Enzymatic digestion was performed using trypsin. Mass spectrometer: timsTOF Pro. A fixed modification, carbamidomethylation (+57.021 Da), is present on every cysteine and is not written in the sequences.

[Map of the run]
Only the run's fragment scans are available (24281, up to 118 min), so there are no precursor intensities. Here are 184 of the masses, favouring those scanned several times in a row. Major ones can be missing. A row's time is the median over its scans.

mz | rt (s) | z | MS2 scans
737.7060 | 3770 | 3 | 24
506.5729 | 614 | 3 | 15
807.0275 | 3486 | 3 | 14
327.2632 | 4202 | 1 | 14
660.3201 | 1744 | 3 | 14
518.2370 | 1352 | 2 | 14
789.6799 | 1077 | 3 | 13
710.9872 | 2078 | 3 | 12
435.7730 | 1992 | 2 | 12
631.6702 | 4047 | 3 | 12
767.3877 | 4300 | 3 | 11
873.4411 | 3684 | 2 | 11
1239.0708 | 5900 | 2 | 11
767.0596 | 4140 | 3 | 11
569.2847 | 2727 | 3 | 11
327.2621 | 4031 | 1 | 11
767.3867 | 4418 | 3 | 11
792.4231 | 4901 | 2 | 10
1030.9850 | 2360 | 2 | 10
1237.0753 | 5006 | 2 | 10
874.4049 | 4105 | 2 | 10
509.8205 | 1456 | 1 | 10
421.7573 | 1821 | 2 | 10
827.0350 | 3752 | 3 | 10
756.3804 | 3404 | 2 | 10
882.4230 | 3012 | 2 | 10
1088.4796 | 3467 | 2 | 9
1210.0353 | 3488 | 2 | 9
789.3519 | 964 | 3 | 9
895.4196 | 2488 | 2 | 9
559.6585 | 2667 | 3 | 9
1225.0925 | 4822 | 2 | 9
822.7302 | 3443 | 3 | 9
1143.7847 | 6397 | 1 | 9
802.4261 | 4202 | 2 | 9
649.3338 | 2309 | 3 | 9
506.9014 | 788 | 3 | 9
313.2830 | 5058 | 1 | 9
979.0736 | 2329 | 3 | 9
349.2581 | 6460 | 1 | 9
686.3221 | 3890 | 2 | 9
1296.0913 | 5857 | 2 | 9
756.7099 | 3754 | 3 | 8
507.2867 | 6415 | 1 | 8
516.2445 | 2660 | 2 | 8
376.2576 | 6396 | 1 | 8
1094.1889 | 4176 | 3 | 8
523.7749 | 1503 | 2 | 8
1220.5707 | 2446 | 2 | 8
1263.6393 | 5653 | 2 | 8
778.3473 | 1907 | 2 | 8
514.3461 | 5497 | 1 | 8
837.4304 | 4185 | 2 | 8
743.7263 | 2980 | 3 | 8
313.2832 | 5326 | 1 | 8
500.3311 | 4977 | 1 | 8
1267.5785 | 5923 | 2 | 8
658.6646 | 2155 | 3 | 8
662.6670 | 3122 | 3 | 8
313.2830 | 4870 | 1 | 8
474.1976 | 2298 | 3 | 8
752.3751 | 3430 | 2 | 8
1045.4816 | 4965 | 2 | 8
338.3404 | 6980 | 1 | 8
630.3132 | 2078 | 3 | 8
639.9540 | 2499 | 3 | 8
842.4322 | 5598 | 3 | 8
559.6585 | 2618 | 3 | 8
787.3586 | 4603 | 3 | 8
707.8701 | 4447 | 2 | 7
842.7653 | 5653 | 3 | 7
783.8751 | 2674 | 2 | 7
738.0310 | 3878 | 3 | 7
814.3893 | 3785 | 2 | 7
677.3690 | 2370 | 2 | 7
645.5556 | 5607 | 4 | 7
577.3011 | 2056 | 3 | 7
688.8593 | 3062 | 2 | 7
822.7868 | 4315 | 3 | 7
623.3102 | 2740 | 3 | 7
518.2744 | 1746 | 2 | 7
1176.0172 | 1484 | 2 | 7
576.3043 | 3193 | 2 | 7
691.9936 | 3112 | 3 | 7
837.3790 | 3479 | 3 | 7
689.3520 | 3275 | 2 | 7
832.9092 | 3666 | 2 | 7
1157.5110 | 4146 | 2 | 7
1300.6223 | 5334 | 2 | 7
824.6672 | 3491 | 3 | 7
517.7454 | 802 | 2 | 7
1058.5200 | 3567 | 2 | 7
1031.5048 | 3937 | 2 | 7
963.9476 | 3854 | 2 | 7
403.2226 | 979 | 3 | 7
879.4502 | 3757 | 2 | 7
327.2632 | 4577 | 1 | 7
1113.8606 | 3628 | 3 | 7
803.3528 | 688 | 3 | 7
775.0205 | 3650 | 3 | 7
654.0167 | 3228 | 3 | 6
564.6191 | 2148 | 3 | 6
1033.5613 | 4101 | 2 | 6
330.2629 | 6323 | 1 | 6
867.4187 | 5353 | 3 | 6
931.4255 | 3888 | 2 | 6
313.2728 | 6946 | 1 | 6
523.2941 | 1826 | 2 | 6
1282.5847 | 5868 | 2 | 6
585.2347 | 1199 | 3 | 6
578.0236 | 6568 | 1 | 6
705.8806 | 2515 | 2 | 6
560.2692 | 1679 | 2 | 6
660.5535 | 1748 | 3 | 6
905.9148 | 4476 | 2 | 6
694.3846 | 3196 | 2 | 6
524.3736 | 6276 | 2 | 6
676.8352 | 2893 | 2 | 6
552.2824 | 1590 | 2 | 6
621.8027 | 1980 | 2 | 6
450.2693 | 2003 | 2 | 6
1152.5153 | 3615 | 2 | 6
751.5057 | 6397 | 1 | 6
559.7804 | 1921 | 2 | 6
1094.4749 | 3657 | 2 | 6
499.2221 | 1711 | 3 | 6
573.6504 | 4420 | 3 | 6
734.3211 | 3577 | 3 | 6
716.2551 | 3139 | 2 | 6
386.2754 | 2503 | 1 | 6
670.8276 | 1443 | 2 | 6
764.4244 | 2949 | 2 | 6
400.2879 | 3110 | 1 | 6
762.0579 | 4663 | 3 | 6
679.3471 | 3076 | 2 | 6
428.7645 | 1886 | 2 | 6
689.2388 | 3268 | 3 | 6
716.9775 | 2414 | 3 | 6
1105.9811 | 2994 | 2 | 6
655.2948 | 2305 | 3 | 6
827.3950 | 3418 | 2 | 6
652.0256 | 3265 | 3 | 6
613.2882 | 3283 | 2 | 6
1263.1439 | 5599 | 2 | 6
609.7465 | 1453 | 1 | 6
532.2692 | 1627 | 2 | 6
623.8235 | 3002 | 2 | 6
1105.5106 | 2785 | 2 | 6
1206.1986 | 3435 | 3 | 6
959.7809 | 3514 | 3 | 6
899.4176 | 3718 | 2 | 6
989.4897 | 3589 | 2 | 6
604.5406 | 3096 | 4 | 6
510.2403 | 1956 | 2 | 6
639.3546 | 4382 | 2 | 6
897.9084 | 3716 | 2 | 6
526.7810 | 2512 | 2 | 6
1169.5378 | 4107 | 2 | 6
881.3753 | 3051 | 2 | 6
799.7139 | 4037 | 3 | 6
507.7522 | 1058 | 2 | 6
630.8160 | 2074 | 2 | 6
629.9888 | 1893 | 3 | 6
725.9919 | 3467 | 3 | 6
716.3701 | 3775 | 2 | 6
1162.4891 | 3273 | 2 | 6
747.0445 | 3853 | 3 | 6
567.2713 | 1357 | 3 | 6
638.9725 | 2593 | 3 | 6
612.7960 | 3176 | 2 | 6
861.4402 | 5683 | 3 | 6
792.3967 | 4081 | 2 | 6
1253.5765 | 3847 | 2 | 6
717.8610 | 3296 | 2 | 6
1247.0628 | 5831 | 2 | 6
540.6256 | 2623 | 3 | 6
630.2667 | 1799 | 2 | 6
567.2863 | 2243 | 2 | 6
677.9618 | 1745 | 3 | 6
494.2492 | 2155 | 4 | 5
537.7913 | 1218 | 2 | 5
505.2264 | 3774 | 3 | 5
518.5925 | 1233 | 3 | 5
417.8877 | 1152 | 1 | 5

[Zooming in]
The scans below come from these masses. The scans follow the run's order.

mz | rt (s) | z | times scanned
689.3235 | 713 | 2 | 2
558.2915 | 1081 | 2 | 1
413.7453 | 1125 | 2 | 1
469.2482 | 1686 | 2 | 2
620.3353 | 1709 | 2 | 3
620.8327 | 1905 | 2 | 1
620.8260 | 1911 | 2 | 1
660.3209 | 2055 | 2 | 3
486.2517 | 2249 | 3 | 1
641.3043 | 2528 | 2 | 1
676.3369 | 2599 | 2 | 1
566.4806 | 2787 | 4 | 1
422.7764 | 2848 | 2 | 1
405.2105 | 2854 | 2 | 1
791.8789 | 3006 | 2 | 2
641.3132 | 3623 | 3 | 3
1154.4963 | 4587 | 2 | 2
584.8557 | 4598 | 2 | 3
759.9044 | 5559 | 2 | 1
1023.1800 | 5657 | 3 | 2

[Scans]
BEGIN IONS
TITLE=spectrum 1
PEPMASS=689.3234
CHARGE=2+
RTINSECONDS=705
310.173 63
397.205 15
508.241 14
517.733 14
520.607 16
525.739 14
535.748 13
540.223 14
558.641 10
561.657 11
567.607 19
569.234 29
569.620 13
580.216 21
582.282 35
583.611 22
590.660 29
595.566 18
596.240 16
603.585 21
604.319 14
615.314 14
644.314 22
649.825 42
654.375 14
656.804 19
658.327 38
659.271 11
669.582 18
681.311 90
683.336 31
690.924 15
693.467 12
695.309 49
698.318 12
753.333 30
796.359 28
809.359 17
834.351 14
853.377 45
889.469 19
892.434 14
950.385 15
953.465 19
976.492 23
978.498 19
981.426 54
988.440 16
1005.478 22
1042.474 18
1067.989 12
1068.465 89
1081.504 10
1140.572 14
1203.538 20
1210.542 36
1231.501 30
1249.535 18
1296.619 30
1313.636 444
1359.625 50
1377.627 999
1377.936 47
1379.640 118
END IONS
Annotation:
310.173,y2
397.205,y3
508.241,y4-NH3
525.739,b9-H2O++
582.282,y5
596.240,b4
683.336,y6
695.309,b5
796.359,b6
853.377,b7
981.426,b8
1068.465,b9
1203.538,y10-H2O
1377.627,prec
Suggested sequence: RYEM(ox)VTGQSYK
Estimated probability: 90%

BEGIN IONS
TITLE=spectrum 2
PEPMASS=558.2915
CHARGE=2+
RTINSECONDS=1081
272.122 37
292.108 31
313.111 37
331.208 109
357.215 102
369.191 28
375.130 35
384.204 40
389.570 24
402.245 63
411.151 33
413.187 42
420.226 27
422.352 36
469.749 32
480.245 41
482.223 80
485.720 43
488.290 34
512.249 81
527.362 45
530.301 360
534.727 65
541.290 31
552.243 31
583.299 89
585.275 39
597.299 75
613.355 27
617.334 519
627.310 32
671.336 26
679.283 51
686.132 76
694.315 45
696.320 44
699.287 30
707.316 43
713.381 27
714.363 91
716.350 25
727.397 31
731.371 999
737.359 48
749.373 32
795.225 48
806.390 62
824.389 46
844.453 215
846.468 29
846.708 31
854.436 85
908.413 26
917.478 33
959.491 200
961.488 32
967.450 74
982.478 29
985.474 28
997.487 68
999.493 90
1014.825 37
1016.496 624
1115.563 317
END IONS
Annotation:
272.122,b3
331.208,y3
402.245,y4
480.245,y9++
482.223,b5-NH3
530.301,y5
617.334,y6
696.320,b7-H2O
713.381,y7-H2O
714.363,y7-NH3
731.371,y7
824.389,b9-H2O
844.453,y8
959.491,y9
999.493,y10-NH3
1016.496,y10
Suggested sequence: VGDINSQAGVR
Estimated probability: 99%

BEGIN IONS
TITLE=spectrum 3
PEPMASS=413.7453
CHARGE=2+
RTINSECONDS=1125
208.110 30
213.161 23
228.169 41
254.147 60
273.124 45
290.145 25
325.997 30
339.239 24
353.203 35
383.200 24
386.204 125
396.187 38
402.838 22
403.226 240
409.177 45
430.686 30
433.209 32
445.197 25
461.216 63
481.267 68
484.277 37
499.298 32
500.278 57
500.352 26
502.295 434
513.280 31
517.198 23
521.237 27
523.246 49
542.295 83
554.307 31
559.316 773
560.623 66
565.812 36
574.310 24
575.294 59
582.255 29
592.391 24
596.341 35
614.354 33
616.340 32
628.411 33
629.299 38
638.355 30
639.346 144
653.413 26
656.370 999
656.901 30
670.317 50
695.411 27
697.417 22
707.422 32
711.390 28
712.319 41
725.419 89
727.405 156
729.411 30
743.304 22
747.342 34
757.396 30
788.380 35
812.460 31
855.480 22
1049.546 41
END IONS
Annotation:
254.147,internal PGV
290.145,y2
386.204,y3-NH3
403.226,y3
502.295,y4
542.295,y5-NH3
559.316,y5
638.355,y6-H2O
639.346,y6-NH3
656.370,y6
727.405,y7
Suggested sequence: VAPGVIDR
Estimated probability: 99%

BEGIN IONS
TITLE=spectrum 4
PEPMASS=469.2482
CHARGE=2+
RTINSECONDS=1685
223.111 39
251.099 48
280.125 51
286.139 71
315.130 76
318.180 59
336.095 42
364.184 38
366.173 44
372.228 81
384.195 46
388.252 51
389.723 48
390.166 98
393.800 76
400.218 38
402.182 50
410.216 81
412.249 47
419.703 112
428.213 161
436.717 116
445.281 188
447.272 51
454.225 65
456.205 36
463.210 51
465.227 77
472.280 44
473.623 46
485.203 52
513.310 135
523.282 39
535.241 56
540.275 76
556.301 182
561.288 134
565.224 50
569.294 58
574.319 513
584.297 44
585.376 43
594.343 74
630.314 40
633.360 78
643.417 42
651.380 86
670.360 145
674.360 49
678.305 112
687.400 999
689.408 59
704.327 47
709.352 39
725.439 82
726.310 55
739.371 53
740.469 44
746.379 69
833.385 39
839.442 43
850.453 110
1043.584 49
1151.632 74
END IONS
Annotation:
223.111,a2
251.099,b2
315.130,internal EGQ
364.184,b3
388.252,y3
428.213,internal LEGQ
445.281,y4
556.301,y5-H2O
574.319,y5
670.360,y6-NH3
678.305,b6
687.400,y6
850.453,y7
Suggested sequence: SYLEGQLK
Estimated probability: 99%

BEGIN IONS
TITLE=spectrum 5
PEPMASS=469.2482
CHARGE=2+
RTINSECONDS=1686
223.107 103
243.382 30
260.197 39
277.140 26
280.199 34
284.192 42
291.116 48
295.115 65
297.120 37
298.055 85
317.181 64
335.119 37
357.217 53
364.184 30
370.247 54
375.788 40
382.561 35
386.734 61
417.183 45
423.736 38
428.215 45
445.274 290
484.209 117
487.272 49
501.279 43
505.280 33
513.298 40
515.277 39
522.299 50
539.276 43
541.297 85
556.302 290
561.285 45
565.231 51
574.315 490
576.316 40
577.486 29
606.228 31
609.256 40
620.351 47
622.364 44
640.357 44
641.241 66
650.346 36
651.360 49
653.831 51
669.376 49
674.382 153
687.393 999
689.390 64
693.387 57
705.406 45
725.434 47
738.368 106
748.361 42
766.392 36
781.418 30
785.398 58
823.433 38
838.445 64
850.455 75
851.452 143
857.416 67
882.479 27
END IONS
The same precursor as scan 4 and at about the same time. Shared peaks include scan 4's b3, y4, y5, y6 and y7.
Annotation:
223.107,a2
260.197,y2
364.184,b3
445.274,y4
556.302,y5-H2O
574.315,y5
669.376,y6-H2O
687.393,y6
850.455,y7
Suggested sequence: SYLEGQLK
Estimated probability: 99%

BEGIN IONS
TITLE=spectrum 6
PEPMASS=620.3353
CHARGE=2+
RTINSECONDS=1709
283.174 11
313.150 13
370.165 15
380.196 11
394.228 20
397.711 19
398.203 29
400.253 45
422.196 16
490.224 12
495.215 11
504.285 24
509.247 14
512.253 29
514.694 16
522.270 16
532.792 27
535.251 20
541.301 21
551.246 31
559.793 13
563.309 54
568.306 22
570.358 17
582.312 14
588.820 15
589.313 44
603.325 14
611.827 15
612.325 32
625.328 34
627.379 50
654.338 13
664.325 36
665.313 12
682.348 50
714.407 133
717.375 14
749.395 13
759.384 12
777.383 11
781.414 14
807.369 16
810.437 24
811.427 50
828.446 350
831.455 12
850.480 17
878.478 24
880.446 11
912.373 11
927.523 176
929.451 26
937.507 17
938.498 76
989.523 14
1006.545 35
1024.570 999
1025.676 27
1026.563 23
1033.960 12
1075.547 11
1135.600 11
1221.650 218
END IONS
Annotation:
313.150,b3
398.203,internal PVNS
400.253,y4
504.285,y11-NH3++
563.309,y12++
570.358,y6
611.827,prec-NH3++
627.379,y7
714.407,y8
810.437,y9-H2O
811.427,y9-NH3
828.446,y9
927.523,y10
1006.545,y11-H2O
1024.570,y11
1075.547,b12-H2O
Suggested sequence: NTPVNSGGIGPVK
Estimated probability: 99%

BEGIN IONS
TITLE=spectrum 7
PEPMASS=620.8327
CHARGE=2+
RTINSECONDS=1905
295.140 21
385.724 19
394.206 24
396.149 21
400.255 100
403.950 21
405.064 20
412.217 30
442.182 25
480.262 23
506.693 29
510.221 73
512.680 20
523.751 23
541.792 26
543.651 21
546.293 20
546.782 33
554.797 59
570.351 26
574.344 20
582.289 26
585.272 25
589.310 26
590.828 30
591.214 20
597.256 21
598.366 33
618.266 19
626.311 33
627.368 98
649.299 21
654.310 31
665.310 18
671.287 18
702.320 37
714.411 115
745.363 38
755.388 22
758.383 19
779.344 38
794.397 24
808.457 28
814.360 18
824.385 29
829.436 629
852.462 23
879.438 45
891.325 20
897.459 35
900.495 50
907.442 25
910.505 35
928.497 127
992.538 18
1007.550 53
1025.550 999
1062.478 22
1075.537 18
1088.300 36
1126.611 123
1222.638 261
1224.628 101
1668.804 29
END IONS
Compared with scan 6, the neutral mass is about 0.99 Da heavier. Recurring here: scan 6's y4, y6, y7 and y8. Moved by the same mass: that scan's y9 to 829.436, y10 to 928.497, y11 to 1025.550.
Annotation:
295.140,b3-H2O
394.206,b4-H2O
400.255,y4
412.217,b4
510.221,b5-NH3
554.797,y12-H2O++
570.351,y6
597.256,b6-NH3
627.368,y7
671.287,b7
714.411,y8
824.385,b9-NH3
829.436,y9
910.505,y10-H2O
928.497,y10
1007.550,y11-H2O
1025.550,y11
1126.611,y12
Suggested sequence: NTPVN(deam)SGGIGPVK
Estimated probability: 99%

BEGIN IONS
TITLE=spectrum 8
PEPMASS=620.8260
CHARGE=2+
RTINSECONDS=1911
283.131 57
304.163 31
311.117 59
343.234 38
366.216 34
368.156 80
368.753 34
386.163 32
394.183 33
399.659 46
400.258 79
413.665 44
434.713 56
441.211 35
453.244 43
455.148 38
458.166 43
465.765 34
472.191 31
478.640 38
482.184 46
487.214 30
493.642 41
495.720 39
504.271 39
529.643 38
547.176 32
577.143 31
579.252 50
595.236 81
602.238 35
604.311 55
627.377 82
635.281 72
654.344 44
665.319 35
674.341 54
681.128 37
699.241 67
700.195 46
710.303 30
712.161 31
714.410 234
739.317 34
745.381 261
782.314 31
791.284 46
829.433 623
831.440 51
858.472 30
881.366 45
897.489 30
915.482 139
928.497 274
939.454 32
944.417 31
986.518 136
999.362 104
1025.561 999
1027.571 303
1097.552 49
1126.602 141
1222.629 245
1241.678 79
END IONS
Same precursor as scan 7 and at about the same time. Recurring here: that scan's y4, y7, y8, y9, y10, y11 and y12.
Annotation:
343.234,y3
400.258,y4
504.271,y11-H2O++
627.377,y7
710.303,b8-H2O
714.410,y8
829.433,y9
928.497,y10
1025.561,y11
1126.602,y12
Suggested sequence: NTPVN(deam)SGGIGPVK
Estimated probability: 99%

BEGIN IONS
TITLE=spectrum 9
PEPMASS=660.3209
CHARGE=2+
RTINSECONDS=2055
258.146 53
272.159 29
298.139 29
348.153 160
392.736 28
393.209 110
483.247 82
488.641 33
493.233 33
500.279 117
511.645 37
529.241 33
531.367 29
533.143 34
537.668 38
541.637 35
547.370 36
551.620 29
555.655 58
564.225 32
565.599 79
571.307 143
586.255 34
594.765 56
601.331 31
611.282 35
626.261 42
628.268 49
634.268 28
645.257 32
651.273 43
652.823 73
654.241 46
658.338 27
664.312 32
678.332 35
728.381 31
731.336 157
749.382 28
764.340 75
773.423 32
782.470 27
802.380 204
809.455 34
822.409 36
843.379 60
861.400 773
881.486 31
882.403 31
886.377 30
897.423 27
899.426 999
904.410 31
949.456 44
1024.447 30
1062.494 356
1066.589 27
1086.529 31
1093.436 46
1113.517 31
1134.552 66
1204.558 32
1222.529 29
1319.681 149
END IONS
Annotation:
258.146,b3
298.139,internal APE
483.247,y4-NH3
500.279,y4
571.307,y5
731.336,y6
802.380,y7
882.403,y8-NH3
899.426,y8
1062.494,y9
Suggested sequence: VSAYPACAPEVR
Estimated probability: 90%

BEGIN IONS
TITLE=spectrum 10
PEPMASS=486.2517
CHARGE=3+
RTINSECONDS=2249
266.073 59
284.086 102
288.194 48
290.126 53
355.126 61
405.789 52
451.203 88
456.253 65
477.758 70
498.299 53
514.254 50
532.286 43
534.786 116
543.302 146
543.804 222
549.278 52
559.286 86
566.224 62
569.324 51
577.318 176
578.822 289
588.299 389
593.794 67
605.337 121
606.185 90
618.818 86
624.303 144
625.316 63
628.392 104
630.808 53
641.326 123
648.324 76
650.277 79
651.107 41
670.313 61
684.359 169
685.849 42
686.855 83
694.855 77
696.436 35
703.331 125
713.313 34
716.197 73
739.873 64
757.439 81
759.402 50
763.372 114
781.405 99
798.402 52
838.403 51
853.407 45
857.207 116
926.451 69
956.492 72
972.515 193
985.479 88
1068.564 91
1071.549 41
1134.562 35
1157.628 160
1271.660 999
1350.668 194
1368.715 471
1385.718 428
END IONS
Annotation:
284.086,b3-NH3
355.126,b4-NH3
456.253,internal DALR
477.758,y8-H2O++
498.299,internal LRIN(deam)
514.254,y4-NH3
534.786,y9-NH3++
543.302,y9++
578.822,y10++
588.299,y5
624.303,b6-NH3
641.326,b6
684.359,y12-H2O++
703.331,y6
798.402,y7-H2O
926.451,b9
972.515,y8
1068.564,y9-NH3
1271.660,y11
1385.718,y12
Suggested sequence: ANDALRIN(deam)GNELR
Estimated probability: 99%

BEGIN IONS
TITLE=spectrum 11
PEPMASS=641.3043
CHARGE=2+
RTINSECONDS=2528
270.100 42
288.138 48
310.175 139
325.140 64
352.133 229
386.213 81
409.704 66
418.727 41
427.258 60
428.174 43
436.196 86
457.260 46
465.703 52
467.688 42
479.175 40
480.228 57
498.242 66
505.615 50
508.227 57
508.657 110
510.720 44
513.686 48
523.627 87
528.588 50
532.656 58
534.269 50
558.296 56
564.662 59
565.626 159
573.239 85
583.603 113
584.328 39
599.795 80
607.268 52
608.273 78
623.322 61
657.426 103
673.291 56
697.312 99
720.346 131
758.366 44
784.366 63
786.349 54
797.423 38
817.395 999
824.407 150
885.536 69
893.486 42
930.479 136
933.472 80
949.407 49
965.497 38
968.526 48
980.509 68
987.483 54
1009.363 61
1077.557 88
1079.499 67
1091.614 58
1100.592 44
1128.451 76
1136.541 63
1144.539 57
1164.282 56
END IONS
Annotation:
310.175,y2
352.133,b3
607.268,y4
720.346,y5
817.395,y6
930.479,y7
1077.557,y8
Suggested sequence: M(ox)GFLPLCHYK
Estimated probability: 99%

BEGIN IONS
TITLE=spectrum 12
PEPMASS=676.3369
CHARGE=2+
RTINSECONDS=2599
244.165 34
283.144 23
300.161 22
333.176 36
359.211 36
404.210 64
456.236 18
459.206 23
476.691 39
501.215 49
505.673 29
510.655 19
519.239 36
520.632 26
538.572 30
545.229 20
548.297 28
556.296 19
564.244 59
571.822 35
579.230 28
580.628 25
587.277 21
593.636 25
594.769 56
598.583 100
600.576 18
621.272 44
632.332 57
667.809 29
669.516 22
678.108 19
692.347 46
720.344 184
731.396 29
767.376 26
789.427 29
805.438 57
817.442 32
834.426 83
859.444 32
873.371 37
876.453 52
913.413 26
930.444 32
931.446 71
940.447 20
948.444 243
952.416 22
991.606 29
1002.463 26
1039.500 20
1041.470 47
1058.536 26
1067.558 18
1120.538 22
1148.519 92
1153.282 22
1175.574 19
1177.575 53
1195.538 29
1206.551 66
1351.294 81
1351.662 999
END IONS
Annotation:
333.176,y3
404.210,y4
519.239,y5
564.244,internal DWYV
594.769,b10-NH3++
621.272,b4
632.332,y6
692.347,a5
720.344,b5
731.396,y7
876.453,y8-H2O
930.444,b7-H2O
931.446,b7-NH3
948.444,b7
1002.463,b8-NH3
1120.538,a9
1148.519,b9
1177.575,y10-H2O
1351.662,prec
Suggested sequence: RDWYVIDAEGK
Estimated probability: 99%

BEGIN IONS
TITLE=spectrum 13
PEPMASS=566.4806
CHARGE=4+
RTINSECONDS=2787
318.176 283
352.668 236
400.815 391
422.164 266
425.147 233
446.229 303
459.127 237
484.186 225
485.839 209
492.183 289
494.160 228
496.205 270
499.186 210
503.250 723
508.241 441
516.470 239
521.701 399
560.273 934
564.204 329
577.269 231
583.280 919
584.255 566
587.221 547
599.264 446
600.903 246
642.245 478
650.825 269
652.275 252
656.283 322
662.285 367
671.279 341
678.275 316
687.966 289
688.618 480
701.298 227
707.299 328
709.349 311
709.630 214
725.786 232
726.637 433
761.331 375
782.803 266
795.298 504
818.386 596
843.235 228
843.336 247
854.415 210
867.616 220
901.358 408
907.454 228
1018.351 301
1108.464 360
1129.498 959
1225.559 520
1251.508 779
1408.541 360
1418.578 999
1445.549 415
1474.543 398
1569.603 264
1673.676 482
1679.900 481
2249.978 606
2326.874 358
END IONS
Annotation: none
Suggested sequence: no reliable match

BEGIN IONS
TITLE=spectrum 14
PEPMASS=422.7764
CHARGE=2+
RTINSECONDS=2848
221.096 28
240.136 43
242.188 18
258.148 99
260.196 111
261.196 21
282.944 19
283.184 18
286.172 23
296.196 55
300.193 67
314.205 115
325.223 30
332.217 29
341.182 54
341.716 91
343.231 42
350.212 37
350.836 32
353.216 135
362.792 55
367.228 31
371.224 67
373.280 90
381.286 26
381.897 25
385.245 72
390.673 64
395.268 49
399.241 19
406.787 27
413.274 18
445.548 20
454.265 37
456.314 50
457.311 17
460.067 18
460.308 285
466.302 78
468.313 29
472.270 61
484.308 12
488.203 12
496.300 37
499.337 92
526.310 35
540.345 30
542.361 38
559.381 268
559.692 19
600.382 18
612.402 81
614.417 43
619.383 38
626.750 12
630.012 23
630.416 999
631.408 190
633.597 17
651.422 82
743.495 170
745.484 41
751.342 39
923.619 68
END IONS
Annotation:
260.196,y2
286.172,b3
296.196,internal SIL-H2O
300.193,internal VSI
314.205,internal SIL
367.228,b4-H2O
373.280,y3
385.245,b4
413.274,internal VSIL
454.265,b5-H2O
460.308,y4
472.270,b5
542.361,y5-NH3
559.381,y5
612.402,y6-H2O
630.416,y6
743.495,y7
Suggested sequence: TLAVSILK
Estimated probability: 99%

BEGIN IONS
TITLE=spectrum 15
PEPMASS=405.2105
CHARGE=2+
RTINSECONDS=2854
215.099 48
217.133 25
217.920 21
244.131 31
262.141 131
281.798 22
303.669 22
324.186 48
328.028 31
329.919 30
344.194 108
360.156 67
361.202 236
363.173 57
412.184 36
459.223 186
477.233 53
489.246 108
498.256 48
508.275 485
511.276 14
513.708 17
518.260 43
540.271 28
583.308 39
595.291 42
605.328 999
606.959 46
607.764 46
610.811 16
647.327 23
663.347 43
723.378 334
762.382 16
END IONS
Annotation:
244.131,y2-H2O
262.141,y2
344.194,internal PFV
361.202,y3
459.223,internal PFVD
508.275,y4
605.328,y5
Suggested sequence: GFPFVDK
Estimated probability: 98%

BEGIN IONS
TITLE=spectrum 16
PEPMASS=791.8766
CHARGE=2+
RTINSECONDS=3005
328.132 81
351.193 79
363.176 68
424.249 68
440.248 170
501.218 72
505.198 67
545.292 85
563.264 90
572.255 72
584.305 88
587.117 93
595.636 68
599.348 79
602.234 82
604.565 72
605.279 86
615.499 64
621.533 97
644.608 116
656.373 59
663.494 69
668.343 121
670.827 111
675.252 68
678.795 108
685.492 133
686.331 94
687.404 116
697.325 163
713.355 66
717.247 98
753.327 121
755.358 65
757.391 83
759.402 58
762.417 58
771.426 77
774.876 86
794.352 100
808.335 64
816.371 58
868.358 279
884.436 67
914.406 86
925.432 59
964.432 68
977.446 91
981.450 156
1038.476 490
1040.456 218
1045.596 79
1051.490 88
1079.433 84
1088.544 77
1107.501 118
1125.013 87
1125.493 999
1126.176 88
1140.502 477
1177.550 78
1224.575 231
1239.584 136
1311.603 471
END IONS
Annotation:
440.248,b5-H2O
545.292,b6
563.264,y11++
584.305,b7-H2O
753.327,y7
868.358,y8
964.432,y9-NH3
981.450,y9
1038.476,y10
1107.501,y11-H2O
1125.493,y11
1224.575,y12
1311.603,y13
Suggested sequence: ASISVSGLDGAEYADK
Estimated probability: 90%

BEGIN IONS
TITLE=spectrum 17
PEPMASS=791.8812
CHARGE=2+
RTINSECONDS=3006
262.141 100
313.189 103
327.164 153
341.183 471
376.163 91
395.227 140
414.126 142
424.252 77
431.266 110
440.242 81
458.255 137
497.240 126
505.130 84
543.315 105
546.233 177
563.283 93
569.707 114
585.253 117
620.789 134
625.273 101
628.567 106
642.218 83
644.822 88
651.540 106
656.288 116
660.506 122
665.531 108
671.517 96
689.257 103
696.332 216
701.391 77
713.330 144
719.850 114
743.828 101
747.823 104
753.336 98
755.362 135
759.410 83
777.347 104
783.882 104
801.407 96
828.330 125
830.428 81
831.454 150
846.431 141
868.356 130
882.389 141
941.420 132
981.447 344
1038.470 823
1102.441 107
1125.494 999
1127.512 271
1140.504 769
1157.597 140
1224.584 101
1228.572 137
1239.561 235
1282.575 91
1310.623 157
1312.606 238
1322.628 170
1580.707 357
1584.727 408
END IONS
Same precursor as scan 16 and at about the same time. Recurring here: scan 16's y7, y8, y9, y10, y11 and y12.
Annotation:
262.141,y2
341.183,b4-H2O
440.242,b5-H2O
458.255,b5
625.273,y5
696.332,y6
753.336,y7
830.428,b9
868.356,y8
981.447,y9
1038.470,y10
1125.494,y11
1224.584,y12
Suggested sequence: ASISVSGLDGAEYADK
Estimated probability: 99%

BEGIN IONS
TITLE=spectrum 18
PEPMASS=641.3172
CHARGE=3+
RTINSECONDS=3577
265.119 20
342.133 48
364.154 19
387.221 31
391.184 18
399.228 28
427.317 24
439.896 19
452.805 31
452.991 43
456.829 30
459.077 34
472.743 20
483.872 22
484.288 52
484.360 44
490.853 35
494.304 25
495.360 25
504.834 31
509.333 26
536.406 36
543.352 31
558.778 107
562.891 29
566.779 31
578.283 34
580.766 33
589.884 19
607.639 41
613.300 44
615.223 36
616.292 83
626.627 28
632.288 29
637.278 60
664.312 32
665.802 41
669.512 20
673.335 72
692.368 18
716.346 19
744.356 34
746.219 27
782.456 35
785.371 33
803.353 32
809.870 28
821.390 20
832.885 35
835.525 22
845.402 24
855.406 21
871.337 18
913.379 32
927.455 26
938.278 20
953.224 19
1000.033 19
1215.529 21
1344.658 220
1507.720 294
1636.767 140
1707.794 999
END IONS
Annotation:
558.778,y9++
578.283,b5
616.292,y10++
716.346,y5-NH3
845.402,y14-H2O++
1344.658,y11
1507.720,y12
1636.767,y13
1707.794,y14
Suggested sequence: TIAEYLDATPNWRTDR
Estimated probability: 90%

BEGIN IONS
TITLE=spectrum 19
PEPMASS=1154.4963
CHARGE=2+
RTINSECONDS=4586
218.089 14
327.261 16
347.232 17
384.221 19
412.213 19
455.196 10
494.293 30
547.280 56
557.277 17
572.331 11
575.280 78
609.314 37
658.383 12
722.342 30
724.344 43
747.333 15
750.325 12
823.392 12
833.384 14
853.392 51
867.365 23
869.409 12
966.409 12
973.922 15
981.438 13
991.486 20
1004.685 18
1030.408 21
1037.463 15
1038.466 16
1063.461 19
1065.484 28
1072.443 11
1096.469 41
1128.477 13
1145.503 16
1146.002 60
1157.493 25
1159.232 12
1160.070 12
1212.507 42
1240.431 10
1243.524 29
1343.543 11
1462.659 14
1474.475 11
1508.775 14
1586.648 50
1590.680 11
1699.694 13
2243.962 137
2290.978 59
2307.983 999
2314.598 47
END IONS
Annotation:
347.232,y3
384.221,a4
412.213,b4
494.293,y4
547.280,a5
557.277,b5-H2O
575.280,b5
609.314,y5
722.342,b6
724.344,y6
833.384,b7-H2O
853.392,y7
867.365,y14++
966.409,b8
981.438,y8
1065.484,b9
1096.469,y9
1145.503,prec-H2O++
1146.002,prec-NH3++
1212.507,b10
1243.524,y10
1586.648,y13
1699.694,b14
2307.983,prec
Suggested sequence: SPNIYFEDVM(ox)DQEDDFISK
Estimated probability: 99%

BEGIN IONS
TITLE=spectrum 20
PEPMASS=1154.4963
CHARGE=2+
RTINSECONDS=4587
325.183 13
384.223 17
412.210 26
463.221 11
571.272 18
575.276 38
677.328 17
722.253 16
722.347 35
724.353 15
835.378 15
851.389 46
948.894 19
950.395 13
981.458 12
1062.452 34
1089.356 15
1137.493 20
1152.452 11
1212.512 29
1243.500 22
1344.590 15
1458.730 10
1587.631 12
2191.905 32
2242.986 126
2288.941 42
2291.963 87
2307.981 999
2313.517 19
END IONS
Same precursor as scan 19 and at about the same time. The peaks in common include scan 19's b4, b5, b6, b10, y6, y8 and y10.
Annotation:
384.223,a4
412.210,b4
575.276,b5
722.347,b6
724.353,y6
835.378,y7-H2O
851.389,b7
948.894,y15++
981.458,y8
1062.452,y17++
1212.512,b10
1243.500,y10
2307.981,prec
Suggested sequence: SPNIYFEDVM(ox)DQEDDFISK
Estimated probability: 90%

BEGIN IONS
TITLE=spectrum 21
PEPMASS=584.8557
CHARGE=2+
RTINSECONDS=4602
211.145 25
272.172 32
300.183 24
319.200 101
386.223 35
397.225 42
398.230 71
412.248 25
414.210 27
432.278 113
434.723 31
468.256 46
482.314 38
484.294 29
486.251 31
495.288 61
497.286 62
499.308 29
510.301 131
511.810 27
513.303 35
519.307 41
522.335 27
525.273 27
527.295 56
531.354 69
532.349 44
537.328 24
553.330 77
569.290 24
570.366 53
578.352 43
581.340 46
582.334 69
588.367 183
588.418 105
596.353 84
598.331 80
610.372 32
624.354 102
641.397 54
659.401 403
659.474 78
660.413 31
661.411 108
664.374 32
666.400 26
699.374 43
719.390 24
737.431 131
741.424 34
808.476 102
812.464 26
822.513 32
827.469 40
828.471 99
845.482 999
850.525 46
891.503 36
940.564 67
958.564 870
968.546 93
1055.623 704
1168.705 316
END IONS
Annotation:
211.145,b2
319.200,y3
414.210,internal WAGV
432.278,y4
468.256,internal PLWA
510.301,b4
519.307,y10-H2O++
531.354,y5
570.366,y6-H2O
581.340,b5
588.367,y6
641.397,y7-H2O
659.401,y7
737.431,b7
822.513,a8
827.469,y8-H2O
828.471,y8-NH3
845.482,y8
850.525,b8
940.564,y9-H2O
958.564,y9
1055.623,y10
1168.705,prec
Suggested sequence: LPLWAGVLATK
Estimated probability: 99%

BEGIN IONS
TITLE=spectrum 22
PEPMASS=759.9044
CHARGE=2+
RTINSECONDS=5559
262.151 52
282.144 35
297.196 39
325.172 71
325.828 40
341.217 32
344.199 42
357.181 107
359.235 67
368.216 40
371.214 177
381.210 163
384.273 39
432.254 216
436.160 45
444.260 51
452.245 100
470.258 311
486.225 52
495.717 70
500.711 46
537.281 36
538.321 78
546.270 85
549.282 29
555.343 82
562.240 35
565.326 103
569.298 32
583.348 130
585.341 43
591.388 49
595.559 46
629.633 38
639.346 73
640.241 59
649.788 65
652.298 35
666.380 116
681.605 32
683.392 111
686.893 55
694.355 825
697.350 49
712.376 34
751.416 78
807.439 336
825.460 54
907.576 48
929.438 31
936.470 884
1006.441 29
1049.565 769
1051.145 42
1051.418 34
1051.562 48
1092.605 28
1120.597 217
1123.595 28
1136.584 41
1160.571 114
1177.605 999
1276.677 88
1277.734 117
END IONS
Annotation:
262.151,y2
341.217,internal LVGA
344.199,y3-NH3
381.210,b4-H2O
432.254,y4
452.245,b5-H2O
470.258,b5
555.343,a6
565.326,b6-H2O
583.348,b6
694.355,y6
712.376,b7
807.439,y7
825.460,b8
936.470,y8
1049.565,y9
1120.597,y10
1160.571,y11-NH3
1177.605,y11
1276.677,y12
Suggested sequence: ELVGALEIFDAVSR
Estimated probability: 99%

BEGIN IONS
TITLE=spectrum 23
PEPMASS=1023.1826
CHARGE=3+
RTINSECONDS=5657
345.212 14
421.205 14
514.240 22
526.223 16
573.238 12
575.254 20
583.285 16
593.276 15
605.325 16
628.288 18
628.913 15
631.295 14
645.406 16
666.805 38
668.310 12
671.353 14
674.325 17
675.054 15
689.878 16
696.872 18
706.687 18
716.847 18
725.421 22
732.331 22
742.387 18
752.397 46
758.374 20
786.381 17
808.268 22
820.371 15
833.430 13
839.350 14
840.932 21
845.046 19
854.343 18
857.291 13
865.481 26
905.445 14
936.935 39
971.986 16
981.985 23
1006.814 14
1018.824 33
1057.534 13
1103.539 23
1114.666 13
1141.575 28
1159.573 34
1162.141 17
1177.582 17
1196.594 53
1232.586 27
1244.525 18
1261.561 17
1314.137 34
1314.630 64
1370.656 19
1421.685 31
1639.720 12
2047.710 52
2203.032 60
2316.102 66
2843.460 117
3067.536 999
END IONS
Annotation:
514.240,y9-NH3++
605.325,b5
752.397,b6
758.374,y14++
865.481,b7
971.986,y18-NH3++
1177.582,b10-H2O
2203.032,y20
2316.102,y21
3067.536,prec
Suggested sequence: LLSQYFLDQSLPFTALDADQSHSTLTR
Estimated probability: 60%

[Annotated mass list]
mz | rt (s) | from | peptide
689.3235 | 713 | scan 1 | RYEM(ox)VTGQSYK
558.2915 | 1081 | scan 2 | VGDINSQAGVR
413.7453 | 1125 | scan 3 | VAPGVIDR
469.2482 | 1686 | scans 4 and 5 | SYLEGQLK
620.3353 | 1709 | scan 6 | NTPVNSGGIGPVK
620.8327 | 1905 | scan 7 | NTPVN(deam)SGGIGPVK
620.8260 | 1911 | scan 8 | NTPVN(deam)SGGIGPVK
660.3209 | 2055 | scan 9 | VSAYPACAPEVR
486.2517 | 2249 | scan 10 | ANDALRIN(deam)GNELR
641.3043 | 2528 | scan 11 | M(ox)GFLPLCHYK
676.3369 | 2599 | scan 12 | RDWYVIDAEGK
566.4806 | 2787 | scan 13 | no label
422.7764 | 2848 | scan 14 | TLAVSILK
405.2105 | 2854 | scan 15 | GFPFVDK
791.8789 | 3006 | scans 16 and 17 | ASISVSGLDGAEYADK
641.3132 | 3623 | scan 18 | TIAEYLDATPNWRTDR
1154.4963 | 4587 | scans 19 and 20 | SPNIYFEDVM(ox)DQEDDFISK
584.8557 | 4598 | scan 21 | LPLWAGVLATK
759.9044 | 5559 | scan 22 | ELVGALEIFDAVSR
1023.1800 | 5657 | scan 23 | LLSQYFLDQSLPFTALDADQSHSTLTR (uncertain)